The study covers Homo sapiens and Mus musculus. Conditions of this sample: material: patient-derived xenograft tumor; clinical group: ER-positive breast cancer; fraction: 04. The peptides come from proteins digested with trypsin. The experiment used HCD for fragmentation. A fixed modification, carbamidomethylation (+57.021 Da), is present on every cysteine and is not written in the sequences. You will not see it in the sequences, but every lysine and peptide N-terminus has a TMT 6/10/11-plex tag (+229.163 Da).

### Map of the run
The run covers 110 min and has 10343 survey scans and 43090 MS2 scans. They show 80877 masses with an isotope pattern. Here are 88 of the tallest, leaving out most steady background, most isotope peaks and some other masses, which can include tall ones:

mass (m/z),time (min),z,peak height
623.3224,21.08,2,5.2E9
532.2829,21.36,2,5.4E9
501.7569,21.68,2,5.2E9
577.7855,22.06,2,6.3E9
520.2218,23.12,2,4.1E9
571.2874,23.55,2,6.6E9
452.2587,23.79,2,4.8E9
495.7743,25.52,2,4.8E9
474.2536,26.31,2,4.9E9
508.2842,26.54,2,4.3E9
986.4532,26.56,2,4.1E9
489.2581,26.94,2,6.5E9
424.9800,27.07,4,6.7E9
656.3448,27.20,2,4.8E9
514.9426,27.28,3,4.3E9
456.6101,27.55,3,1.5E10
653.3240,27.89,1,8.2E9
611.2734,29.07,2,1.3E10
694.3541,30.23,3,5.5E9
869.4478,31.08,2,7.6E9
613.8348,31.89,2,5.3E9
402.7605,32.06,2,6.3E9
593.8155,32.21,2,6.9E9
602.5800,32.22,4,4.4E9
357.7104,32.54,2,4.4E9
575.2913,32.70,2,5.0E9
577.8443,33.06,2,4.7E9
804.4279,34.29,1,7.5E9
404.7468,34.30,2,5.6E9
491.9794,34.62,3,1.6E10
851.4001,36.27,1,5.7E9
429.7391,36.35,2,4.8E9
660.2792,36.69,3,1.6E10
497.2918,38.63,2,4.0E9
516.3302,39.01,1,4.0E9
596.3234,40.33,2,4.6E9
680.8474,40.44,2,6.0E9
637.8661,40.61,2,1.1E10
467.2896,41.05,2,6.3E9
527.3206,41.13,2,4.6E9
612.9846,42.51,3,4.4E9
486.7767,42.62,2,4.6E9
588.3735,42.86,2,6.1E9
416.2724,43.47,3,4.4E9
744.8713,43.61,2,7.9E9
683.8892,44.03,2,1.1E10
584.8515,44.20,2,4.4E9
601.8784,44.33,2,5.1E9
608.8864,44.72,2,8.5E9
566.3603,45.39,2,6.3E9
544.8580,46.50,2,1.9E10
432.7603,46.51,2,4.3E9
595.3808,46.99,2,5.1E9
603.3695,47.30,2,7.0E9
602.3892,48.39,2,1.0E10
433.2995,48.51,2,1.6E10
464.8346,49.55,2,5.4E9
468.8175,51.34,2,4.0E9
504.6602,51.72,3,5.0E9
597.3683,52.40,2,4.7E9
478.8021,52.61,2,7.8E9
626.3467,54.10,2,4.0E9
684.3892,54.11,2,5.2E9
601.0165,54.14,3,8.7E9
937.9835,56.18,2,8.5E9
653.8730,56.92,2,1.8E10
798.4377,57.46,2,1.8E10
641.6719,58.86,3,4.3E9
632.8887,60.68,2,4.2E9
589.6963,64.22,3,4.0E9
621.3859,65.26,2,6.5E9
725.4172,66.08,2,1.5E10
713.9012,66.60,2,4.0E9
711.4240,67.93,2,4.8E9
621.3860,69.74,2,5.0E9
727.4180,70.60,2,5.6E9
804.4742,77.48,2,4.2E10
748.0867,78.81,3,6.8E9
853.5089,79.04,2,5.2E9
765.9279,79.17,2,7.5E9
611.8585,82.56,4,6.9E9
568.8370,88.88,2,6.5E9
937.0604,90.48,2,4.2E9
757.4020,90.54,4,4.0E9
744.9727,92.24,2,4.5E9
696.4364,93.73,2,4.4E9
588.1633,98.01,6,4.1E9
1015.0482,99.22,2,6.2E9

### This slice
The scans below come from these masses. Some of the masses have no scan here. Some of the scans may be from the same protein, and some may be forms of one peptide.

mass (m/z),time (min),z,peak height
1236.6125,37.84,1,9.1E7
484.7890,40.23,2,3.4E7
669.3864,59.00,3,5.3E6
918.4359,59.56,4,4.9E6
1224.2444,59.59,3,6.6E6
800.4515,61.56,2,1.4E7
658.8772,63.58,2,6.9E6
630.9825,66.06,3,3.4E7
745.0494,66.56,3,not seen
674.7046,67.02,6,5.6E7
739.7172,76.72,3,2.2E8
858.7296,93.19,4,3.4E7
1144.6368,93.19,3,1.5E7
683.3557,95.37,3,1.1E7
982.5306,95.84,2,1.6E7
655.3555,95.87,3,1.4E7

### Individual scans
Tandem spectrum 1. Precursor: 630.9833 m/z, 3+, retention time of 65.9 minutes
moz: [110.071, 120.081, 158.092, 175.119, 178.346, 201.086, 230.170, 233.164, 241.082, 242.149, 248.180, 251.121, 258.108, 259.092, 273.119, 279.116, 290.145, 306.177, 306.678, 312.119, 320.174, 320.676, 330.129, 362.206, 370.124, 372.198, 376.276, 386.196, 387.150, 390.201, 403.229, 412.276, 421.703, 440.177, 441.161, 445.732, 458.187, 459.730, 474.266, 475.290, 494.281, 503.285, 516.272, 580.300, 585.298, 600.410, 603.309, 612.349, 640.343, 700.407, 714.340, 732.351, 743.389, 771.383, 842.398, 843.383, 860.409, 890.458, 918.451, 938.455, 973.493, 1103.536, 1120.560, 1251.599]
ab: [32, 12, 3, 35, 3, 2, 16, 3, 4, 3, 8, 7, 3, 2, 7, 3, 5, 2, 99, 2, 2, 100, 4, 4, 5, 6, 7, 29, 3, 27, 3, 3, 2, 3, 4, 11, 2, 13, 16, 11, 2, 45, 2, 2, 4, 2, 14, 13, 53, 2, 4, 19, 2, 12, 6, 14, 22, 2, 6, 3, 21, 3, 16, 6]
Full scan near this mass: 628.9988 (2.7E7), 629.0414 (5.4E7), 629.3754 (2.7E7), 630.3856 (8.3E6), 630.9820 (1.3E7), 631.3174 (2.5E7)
Best match: CLHMFLQEEAIDR (0.99)
Assignments: 320.676: b3++, 640.343: b3, 503.285: b2, 175.119: y1, 110.071: imm H, 386.196: b4++, 390.201: b1, 860.409: y7, 973.493: y8, 732.351: y6, 1120.560: y9, 230.170: intact tag, 474.266: y4, 843.383: y7-NH3, 603.309: y5, 459.730: b5++, 612.349: a3, 771.383: b4, 120.081: imm F, 475.290: a2, 273.119: y2-NH3, 251.121: MF-CO internal, 842.398: y7-H2O, 918.451: b5, 1251.599: y10, 290.145: y2, 241.082: EE-H2O internal, 714.340: y6-H2O, 330.129: EEA internal, 585.298: y5-H2O, 362.206: a1, 158.092: y1-NH3, 403.229: y3, 242.149: LQ internal, 1103.536: y9-NH3, 279.116: MF internal, 387.150: QEE internal, 258.108: QE internal, 516.272: b6++, 421.703: y7-H2O++, 259.092: EE internal, 312.119: EEA-H2O internal, 743.389: a4, 890.458: a5, 201.086: EA internal, 580.300: b7++, 458.187: QEEA internal

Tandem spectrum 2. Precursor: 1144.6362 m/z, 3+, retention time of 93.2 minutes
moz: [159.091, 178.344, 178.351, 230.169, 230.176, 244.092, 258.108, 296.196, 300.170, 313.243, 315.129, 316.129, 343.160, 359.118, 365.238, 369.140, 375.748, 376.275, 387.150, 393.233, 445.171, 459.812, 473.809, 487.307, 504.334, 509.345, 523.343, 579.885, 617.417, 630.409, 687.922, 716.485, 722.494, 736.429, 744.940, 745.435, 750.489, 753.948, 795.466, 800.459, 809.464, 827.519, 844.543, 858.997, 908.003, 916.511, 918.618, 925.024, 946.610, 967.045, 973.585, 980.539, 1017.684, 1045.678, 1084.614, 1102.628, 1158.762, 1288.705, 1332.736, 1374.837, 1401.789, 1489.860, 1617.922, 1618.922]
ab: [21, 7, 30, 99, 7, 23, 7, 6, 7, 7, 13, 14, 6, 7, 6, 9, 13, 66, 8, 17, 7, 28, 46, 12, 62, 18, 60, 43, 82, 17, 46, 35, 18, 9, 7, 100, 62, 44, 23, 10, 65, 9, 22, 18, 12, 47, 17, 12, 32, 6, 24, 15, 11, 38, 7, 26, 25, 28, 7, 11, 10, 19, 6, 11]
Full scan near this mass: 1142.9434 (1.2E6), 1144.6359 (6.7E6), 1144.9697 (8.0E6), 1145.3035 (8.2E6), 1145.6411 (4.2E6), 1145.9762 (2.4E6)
Best match: YKPVVLTDDQVDQALWEEQVLQK (0.99)
Assignments: 745.435: b9++, 230.169: intact tag, 617.417: y3, 376.275: y1, 809.464: b10++, 750.489: b2, 504.334: y2, 523.343: b5++, 916.511: b12++, 473.809: b4++, 687.922: b8++, 579.885: b6++, 1045.678: b5, 716.485: y4, 946.610: b4, 1288.705: y8, 1102.628: y7, 1158.762: b6, 973.585: y6, 244.092: DQ internal, 844.543: y5, 159.091: imm W, 1489.860: b9, 858.997: b11++, 722.494: a2, 918.618: a4, 630.409: b7++, 393.233: b1, 980.539: b13++, 316.129: WE internal, 375.748: b2++, 315.129: DQA internal, 1374.837: b8, 1017.684: a5, 1618.922: b10 13C, 1401.789: y9, 800.459: b10-H2O++, 827.519: y5-NH3, 369.140: EEQ-H2O internal, 736.429: b9-H2O++, 387.150: EEQ internal, 445.171: WEE internal, 258.108: EQ internal, 300.170: LW internal, 359.118: DDQ internal, 1084.614: y7-H2O, 343.160: DQV internal, 296.196: PVV internal, 1617.922: b10, 365.238: a1

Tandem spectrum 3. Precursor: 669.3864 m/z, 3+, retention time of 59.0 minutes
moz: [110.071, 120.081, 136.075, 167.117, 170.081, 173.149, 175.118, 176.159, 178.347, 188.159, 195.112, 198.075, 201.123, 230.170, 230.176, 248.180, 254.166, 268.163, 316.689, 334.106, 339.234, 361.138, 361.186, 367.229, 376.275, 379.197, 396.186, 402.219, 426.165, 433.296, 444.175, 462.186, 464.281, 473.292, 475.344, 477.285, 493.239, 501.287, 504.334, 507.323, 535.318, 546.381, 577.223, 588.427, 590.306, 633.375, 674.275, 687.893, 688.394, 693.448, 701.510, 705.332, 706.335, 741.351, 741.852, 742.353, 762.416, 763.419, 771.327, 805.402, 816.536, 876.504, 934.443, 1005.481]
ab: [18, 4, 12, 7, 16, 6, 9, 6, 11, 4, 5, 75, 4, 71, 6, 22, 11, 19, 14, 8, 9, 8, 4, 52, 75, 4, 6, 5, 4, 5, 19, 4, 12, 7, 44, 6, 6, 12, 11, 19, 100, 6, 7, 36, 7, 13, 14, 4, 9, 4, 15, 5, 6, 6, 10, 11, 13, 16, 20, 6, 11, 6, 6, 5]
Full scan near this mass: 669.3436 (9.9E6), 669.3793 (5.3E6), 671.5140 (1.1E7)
Best match: HPAPPPSNYDILVK (0.99)
Assignments: 535.318: b3, 376.275: y1, 230.170: intact tag, 367.229: b1, 475.344: y2, 588.427: y3, 268.163: b3++, 507.323: a3, 110.071: imm H, 763.419: y12-NH3++, 701.510: y4, 674.275: PPSNYD internal, 316.689: b4++, 136.075: imm Y, 464.281: b2, 816.536: y5, 339.234: a1, 167.117: PP-CO internal, 577.223: PSNYD internal, 396.186: PPSN internal, 493.239: PPPSN internal, 195.112: PP internal, 687.893: y10++, 379.197: PPPS internal

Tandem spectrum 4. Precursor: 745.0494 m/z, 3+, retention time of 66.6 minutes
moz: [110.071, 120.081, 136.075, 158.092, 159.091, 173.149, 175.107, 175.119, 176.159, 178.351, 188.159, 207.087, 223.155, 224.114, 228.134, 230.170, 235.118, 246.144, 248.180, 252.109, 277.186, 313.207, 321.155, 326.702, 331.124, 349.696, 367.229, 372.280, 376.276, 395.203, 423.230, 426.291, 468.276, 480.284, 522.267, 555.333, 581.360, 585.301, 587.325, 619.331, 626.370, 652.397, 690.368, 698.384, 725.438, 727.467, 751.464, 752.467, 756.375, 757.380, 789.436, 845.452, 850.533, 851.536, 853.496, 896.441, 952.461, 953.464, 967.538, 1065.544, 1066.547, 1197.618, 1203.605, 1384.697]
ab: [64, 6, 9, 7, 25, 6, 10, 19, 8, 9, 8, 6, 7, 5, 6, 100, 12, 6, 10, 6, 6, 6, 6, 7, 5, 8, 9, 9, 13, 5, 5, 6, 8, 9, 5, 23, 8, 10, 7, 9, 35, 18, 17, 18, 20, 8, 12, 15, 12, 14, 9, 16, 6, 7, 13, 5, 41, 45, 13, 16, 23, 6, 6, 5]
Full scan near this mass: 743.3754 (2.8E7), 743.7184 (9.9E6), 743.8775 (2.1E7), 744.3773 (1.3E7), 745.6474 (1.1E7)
Best match: M(ox)IEAVQNHIGSLNWGYR (0.90)
Assignments: 230.170: intact tag, 110.071: imm H, 953.464: y8 13C, 952.461: y8, 626.370: b4-CH4SO, 159.091: imm W, 555.333: b3-CH4SO, 725.438: b5-CH4SO, 175.119: y1, 690.368: b4, 1065.544: y9, 967.538: b7-CH4SO, 853.496: b6-CH4SO, 619.331: b3, 789.436: b5, 136.075: imm Y, 158.092: y1-NH3, 321.155: y2-NH3, 426.291: b2-CH4SO, 395.203: y3

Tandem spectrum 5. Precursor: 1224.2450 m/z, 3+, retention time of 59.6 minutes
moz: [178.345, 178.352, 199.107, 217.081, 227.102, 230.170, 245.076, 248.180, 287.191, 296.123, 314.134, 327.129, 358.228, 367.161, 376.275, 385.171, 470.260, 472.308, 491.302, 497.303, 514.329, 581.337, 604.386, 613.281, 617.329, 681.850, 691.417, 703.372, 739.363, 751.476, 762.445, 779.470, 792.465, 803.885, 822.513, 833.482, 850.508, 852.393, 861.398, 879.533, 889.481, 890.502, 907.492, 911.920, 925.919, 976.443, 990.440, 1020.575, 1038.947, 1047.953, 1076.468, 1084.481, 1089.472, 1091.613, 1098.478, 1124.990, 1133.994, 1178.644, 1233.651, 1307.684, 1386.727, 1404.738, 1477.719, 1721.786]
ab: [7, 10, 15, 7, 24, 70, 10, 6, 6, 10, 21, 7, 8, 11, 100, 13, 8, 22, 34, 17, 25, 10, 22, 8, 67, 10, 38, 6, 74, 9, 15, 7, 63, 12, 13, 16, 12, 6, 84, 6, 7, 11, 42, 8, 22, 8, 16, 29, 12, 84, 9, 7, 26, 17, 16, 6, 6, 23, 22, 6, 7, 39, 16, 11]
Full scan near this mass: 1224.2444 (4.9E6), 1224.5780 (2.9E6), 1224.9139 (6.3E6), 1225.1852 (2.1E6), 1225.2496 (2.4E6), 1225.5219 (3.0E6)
Best match: GARPPAAGPGGDEDEDEEDTAPESALDTSLDK (0.99)
Assignments: 376.275: y1, 861.398: b16++, 1047.953: b19++, 739.363: b14++, 230.170: intact tag, 617.329: b12++, 792.465: y5, 907.492: y6, 1404.738: y11, 691.417: y4, 491.302: y2, 1020.575: y7, 1089.472: b20-H2O++, 514.329: b3, 227.102: PE internal, 1178.644: y9, 1233.651: b12, 604.386: y3, 925.919: b17++, 314.134: PES internal, 497.303: b3-NH3, 1091.613: y8, 833.482: b7-NH3, 990.440: b18++, 1477.719: b14, 1098.478: b20++, 199.107: PE-CO internal, 762.445: b6-NH3, 385.171: DTAP internal, 822.513: a7, 1038.947: b19-H2O++, 850.508: b7, 803.885: b15++, 1721.786: b16, 890.502: b8-NH3, 296.123: PES-H2O internal, 681.850: b13++, 245.076: DE internal, 751.476: a6, 613.281: PESALD internal, 358.228: b2, 327.129: PGGD internal, 1386.727: y11-H2O, 779.470: b6, 889.481: y6-H2O, 217.081: DT internal, 852.393: b16-H2O++, 1133.994: b21++, 1307.684: y10, 1124.990: b21-H2O++, 287.191: b1

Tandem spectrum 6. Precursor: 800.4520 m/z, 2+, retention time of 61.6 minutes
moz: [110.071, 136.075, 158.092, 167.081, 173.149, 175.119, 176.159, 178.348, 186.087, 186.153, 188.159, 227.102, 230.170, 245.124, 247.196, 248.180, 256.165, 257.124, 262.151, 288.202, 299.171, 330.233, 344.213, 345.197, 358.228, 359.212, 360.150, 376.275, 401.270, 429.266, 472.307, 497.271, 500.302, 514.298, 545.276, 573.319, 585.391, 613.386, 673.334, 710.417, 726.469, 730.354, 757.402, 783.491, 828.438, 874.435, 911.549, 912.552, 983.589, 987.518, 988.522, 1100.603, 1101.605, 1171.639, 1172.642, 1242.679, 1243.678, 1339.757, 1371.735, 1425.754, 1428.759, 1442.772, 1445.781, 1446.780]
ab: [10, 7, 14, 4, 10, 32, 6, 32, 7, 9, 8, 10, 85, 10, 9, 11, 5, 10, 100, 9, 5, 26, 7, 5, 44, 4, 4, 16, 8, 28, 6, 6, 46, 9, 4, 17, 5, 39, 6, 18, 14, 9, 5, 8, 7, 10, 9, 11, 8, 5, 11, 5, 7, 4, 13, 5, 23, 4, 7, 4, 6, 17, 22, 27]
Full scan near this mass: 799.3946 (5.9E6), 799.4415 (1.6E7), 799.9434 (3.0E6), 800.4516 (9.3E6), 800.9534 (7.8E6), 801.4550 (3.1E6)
Best match: QAALLGQALQDSR (0.99)
Assignments: 262.151: y2, 230.170: intact tag, 500.302: b3, 358.228: b1, 613.386: b4, 175.119: y1, 429.266: b2, 330.233: a1, 726.469: b5, 158.092: y1-NH3, 912.552: b7 13C, 874.435: y8, 257.124: GQA internal, 245.124: y2-NH3, 911.549: b7, 783.491: b6, 401.270: a2, 186.087: GQ internal, 1101.605: y10 13C, 472.307: a3, 987.518: y9, 1100.603: y10, 299.171: LGQ internal, 1242.679: y12, 585.391: a4, 256.165: AAL internal, 360.150: y3-NH3, 1171.639: y11

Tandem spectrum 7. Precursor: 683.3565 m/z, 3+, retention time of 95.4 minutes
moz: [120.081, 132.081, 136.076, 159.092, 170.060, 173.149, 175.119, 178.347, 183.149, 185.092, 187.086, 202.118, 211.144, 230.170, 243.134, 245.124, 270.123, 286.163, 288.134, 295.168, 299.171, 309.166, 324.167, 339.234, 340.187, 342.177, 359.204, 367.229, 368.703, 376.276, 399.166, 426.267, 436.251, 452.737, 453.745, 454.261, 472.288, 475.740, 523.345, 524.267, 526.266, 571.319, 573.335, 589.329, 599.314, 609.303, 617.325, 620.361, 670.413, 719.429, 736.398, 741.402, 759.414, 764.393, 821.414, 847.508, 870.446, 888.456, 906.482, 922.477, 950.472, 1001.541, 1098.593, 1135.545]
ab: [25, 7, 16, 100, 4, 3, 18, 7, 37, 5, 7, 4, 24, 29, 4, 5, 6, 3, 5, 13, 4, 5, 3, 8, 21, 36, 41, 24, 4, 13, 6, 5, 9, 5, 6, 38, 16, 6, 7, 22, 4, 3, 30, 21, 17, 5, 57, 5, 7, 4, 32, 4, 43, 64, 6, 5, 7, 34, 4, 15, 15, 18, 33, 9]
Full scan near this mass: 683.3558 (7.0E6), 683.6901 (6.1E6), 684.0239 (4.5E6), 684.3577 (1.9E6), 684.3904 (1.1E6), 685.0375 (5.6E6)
Best match: HSYFWPLEWTIPSR (0.99)
Assignments: 159.092: imm W, 764.393: b4, 617.325: b3, 759.414: y6, 359.204: y3, 454.261: b2, 183.149: PL-CO internal, 342.177: y3-NH3, 888.456: y7, 1098.593: y9, 736.398: a4, 573.335: y5, 230.170: intact tag, 120.081: imm F, 211.144: PL internal, 367.229: b1, 524.267: b6++, 589.329: a3, 340.187: PLE internal, 1001.541: y8, 175.119: y1, 599.314: b3-H2O, 472.288: y4, 136.076: imm Y, 922.477: a5, 950.472: b5, 436.251: b2-H2O, 339.234: a1, 870.446: y7-H2O, 270.123: WT-H2O internal, 475.740: b5++, 245.124: y2-NH3, 426.267: a2, 288.134: WT internal, 185.092: PS internal, 309.166: b3++, 741.402: y6-H2O, 243.134: LE internal, 526.266: WPLE internal

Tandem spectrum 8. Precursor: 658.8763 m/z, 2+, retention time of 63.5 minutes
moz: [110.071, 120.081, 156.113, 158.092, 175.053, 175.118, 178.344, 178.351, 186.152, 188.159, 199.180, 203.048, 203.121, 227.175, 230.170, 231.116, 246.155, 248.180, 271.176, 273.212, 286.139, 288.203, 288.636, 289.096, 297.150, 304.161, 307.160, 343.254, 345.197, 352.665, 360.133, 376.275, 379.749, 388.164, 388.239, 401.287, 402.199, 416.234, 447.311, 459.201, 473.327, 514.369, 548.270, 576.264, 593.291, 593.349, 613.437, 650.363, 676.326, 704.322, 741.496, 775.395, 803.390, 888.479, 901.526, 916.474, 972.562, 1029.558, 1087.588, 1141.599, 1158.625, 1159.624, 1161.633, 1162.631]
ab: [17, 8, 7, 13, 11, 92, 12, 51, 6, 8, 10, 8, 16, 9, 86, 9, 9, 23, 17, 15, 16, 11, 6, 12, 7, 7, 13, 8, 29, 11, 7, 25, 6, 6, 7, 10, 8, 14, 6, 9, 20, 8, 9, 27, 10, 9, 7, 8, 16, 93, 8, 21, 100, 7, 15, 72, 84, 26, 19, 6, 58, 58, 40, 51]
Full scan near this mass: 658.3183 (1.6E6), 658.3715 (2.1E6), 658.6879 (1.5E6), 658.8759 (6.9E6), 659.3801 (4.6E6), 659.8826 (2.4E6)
Best match: DACQVLLLR (0.90)
Assignments: 803.390: b5, 704.322: b4, 175.118: y1, 230.170: intact tag, 972.562: y8, 916.474: b6, 345.197: b1, 576.264: b3, 1029.558: b7, 775.395: a5, 271.176: y2-NH3, 676.326: a4, 901.526: y7, 416.234: b2, 158.092: y1-NH3, 289.096: CQ internal, 288.203: y2, 401.287: y3, 199.180: LL-CO internal, 548.270: a3, 459.201: ACQV internal, 227.175: LL internal, 514.369: y4, 650.363: p-NH3++, 741.496: y6, 613.437: y5, 388.239: a2, 888.479: a6, 360.133: ACQ internal, 388.164: CQV internal

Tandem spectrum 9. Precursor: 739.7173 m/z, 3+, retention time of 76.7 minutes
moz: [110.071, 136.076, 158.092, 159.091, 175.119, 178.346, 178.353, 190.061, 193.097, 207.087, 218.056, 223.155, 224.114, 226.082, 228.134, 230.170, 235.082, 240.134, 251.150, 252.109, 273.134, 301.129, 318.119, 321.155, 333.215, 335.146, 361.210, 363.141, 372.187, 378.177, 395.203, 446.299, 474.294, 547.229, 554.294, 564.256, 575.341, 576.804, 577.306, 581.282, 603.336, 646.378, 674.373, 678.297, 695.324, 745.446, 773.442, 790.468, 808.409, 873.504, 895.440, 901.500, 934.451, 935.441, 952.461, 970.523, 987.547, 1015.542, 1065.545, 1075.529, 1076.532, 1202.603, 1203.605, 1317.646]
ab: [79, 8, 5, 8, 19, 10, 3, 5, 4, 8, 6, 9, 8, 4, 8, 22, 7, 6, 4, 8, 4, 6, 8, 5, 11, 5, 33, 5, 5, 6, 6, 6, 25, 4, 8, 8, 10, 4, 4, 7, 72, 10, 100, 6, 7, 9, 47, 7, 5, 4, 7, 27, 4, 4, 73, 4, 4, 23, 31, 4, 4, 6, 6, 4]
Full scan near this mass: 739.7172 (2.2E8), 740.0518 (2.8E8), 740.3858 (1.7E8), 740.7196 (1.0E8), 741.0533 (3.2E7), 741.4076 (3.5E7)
Against scan 4, the neutral mass is about 16.00 Da lighter. Shared peaks include that scan's y1, y3, y8 and y9. Shifted by that mass: scan 4's b3 to 603.336, b4 to 674.373, b5 to 773.442.
Best match: MIEAVQNHIGSLNWGYR (0.99)
Assignments: 674.373: b4, 110.071: imm H, 952.461: y8, 603.336: b3, 773.442: b5, 361.210: b1, 1065.545: y9, 901.500: b6, 474.294: b2, 1015.542: b7, 230.170: intact tag, 175.119: y1, 333.215: a1, 575.341: a3, 646.378: a4, 223.155: HI-CO internal, 745.446: a5, 159.091: imm W, 252.109: NH internal, 228.134: VQ internal, 136.076: imm Y, 564.256: y4-NH3, 224.114: NH-CO internal, 895.440: y7, 695.324: y5, 581.282: y4, 1203.605: y10 13C, 446.299: a2, 301.129: NW internal, 395.203: y3, 378.177: y3-NH3, 678.297: y5-NH3, 1202.603: y10, 158.092: y1-NH3, 321.155: y2-NH3, 808.409: y6, 372.187: GSLN internal, 934.451: y8-H2O, 577.306: b8++ 13C, 935.441: y8-NH3, 273.134: NW-CO internal, 873.504: a6, 576.804: b8++, 251.150: HI internal, 987.547: a7

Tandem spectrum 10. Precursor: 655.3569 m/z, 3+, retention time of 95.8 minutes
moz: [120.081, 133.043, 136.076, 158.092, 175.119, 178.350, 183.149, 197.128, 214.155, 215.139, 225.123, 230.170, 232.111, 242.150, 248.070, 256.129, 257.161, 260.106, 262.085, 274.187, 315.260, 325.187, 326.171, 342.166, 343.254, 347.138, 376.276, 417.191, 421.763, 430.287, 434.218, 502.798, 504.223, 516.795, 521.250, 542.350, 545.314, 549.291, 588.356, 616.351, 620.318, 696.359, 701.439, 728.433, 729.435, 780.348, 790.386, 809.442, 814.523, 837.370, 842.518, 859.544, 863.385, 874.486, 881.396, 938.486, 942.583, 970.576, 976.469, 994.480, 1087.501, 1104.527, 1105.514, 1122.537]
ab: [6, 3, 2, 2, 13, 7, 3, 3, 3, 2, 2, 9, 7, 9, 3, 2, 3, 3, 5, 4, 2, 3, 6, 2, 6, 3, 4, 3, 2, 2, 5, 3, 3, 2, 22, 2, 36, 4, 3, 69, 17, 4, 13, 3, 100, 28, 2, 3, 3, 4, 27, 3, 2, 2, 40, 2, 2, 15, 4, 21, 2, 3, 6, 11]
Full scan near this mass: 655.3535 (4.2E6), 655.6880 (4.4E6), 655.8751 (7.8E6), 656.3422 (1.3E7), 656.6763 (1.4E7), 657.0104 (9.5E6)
Best match: ISDALLQLTCVSCVR (0.90)
Assignments: 729.435: b5, 616.351: b4, 881.396: y7, 545.314: b3, 780.348: y6, 842.518: b6, 521.250: y4, 994.480: y8, 620.318: y5, 970.576: b7, 701.439: a5, 175.119: y1, 1122.537: y9, 230.170: intact tag, 242.150: LQ internal, 232.111: CV-CO internal, 343.254: b1, 1105.514: y9-NH3, 434.218: y3, 262.085: TC internal, 274.187: y2, 976.469: y8-H2O, 504.223: y4-NH3, 814.523: a6, 257.161: y2-NH3, 260.106: CV internal, 133.043: imm C(cam), 588.356: a4, 248.070: SC internal, 347.138: CVS internal, 417.191: y3-NH3, 197.128: LT-H2O internal, 214.155: LQ-CO internal, 1104.527: y9-H2O, 215.139: LT internal, 315.260: a1, 863.385: y7-H2O, 158.092: y1-NH3, 942.583: a7, 430.287: b2

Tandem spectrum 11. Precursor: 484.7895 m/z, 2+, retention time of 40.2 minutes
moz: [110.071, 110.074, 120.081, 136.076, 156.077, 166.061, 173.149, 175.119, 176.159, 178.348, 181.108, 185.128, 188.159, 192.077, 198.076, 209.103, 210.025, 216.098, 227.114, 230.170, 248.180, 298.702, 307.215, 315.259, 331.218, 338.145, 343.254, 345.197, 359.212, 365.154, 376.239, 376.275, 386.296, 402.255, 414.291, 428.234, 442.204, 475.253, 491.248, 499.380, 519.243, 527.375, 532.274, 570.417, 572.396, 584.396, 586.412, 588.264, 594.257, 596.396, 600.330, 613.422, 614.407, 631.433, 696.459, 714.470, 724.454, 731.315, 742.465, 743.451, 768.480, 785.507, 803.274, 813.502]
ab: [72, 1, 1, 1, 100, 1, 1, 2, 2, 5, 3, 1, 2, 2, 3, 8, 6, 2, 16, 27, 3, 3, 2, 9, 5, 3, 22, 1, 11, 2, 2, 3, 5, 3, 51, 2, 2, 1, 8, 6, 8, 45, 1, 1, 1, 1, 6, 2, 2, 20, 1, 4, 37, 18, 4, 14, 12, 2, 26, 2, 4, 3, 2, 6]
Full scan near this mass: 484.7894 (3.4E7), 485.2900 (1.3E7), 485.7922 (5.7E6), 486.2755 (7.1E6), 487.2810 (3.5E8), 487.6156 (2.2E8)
Best match: LALSQAH (0.98)
Assignments: 156.077: y1, 110.071: imm H, 414.291: b2, 527.375: b3, 614.407: b4, 230.170: intact tag, 742.465: b5, 343.254: b1, 596.396: b4-H2O, 227.114: y2, 714.470: a5, 724.454: b5-H2O, 315.259: a1, 209.103: y2-H2O, 499.380: a3, 586.412: a4, 813.502: b6, 386.296: a2, 785.507: a6, 338.145: y3-NH3, 216.098: SQ internal, 442.204: y4, 185.128: AL internal

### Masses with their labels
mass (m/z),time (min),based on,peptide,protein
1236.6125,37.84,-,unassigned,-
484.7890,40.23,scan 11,LALSQAH,TIMM29
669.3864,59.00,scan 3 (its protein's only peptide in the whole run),HPAPPPSNYDILVK,Dis3 (rests on one peptide)
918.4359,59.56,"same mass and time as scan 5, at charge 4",GARPPAAGPGGDEDEDEEDTAPESALDTSLDK,INF2
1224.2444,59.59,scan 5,GARPPAAGPGGDEDEDEEDTAPESALDTSLDK,INF2
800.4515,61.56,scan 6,QAALLGQALQDSR,TXNRD1
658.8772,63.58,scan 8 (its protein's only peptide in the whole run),DACQVLLLR,SLC30A5 (rests on one peptide)
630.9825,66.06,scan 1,CLHMFLQEEAIDR,SNX12
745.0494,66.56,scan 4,M(ox)IEAVQNHIGSLNWGYR,TXNRD1
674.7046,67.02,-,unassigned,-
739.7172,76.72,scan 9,MIEAVQNHIGSLNWGYR,TXNRD1
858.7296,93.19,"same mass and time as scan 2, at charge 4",YKPVVLTDDQVDQALWEEQVLQK,TIMM29
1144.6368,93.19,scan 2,YKPVVLTDDQVDQALWEEQVLQK,TIMM29
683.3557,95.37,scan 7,HSYFWPLEWTIPSR,TXNRD1
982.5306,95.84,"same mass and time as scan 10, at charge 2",ISDALLQLTCVSCVR,INF2
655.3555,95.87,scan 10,ISDALLQLTCVSCVR,INF2

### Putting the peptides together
- Scans 2 and 11: 2 peptides of Mitochondrial import inner membrane translocase subunit Tim29 (TIMM29, Q9BSF4, Homo sapiens). These scans cover residues 217-239 and 245-251 of its 260 residues.
- Scans 4, 6, 7 and 9: 3 peptides of Thioredoxin reductase 1, cytoplasmic (TXNRD1, Q16881, Homo sapiens). These scans cover residues 222-234, 251-267 and 553-566 of its 649 residues.
- Scans 5 and 10: 2 peptides of Inverted formin-2 (INF2, Q27J81, Homo sapiens). These scans cover residues 92-106 and 1160-1191 of its 1249 residues.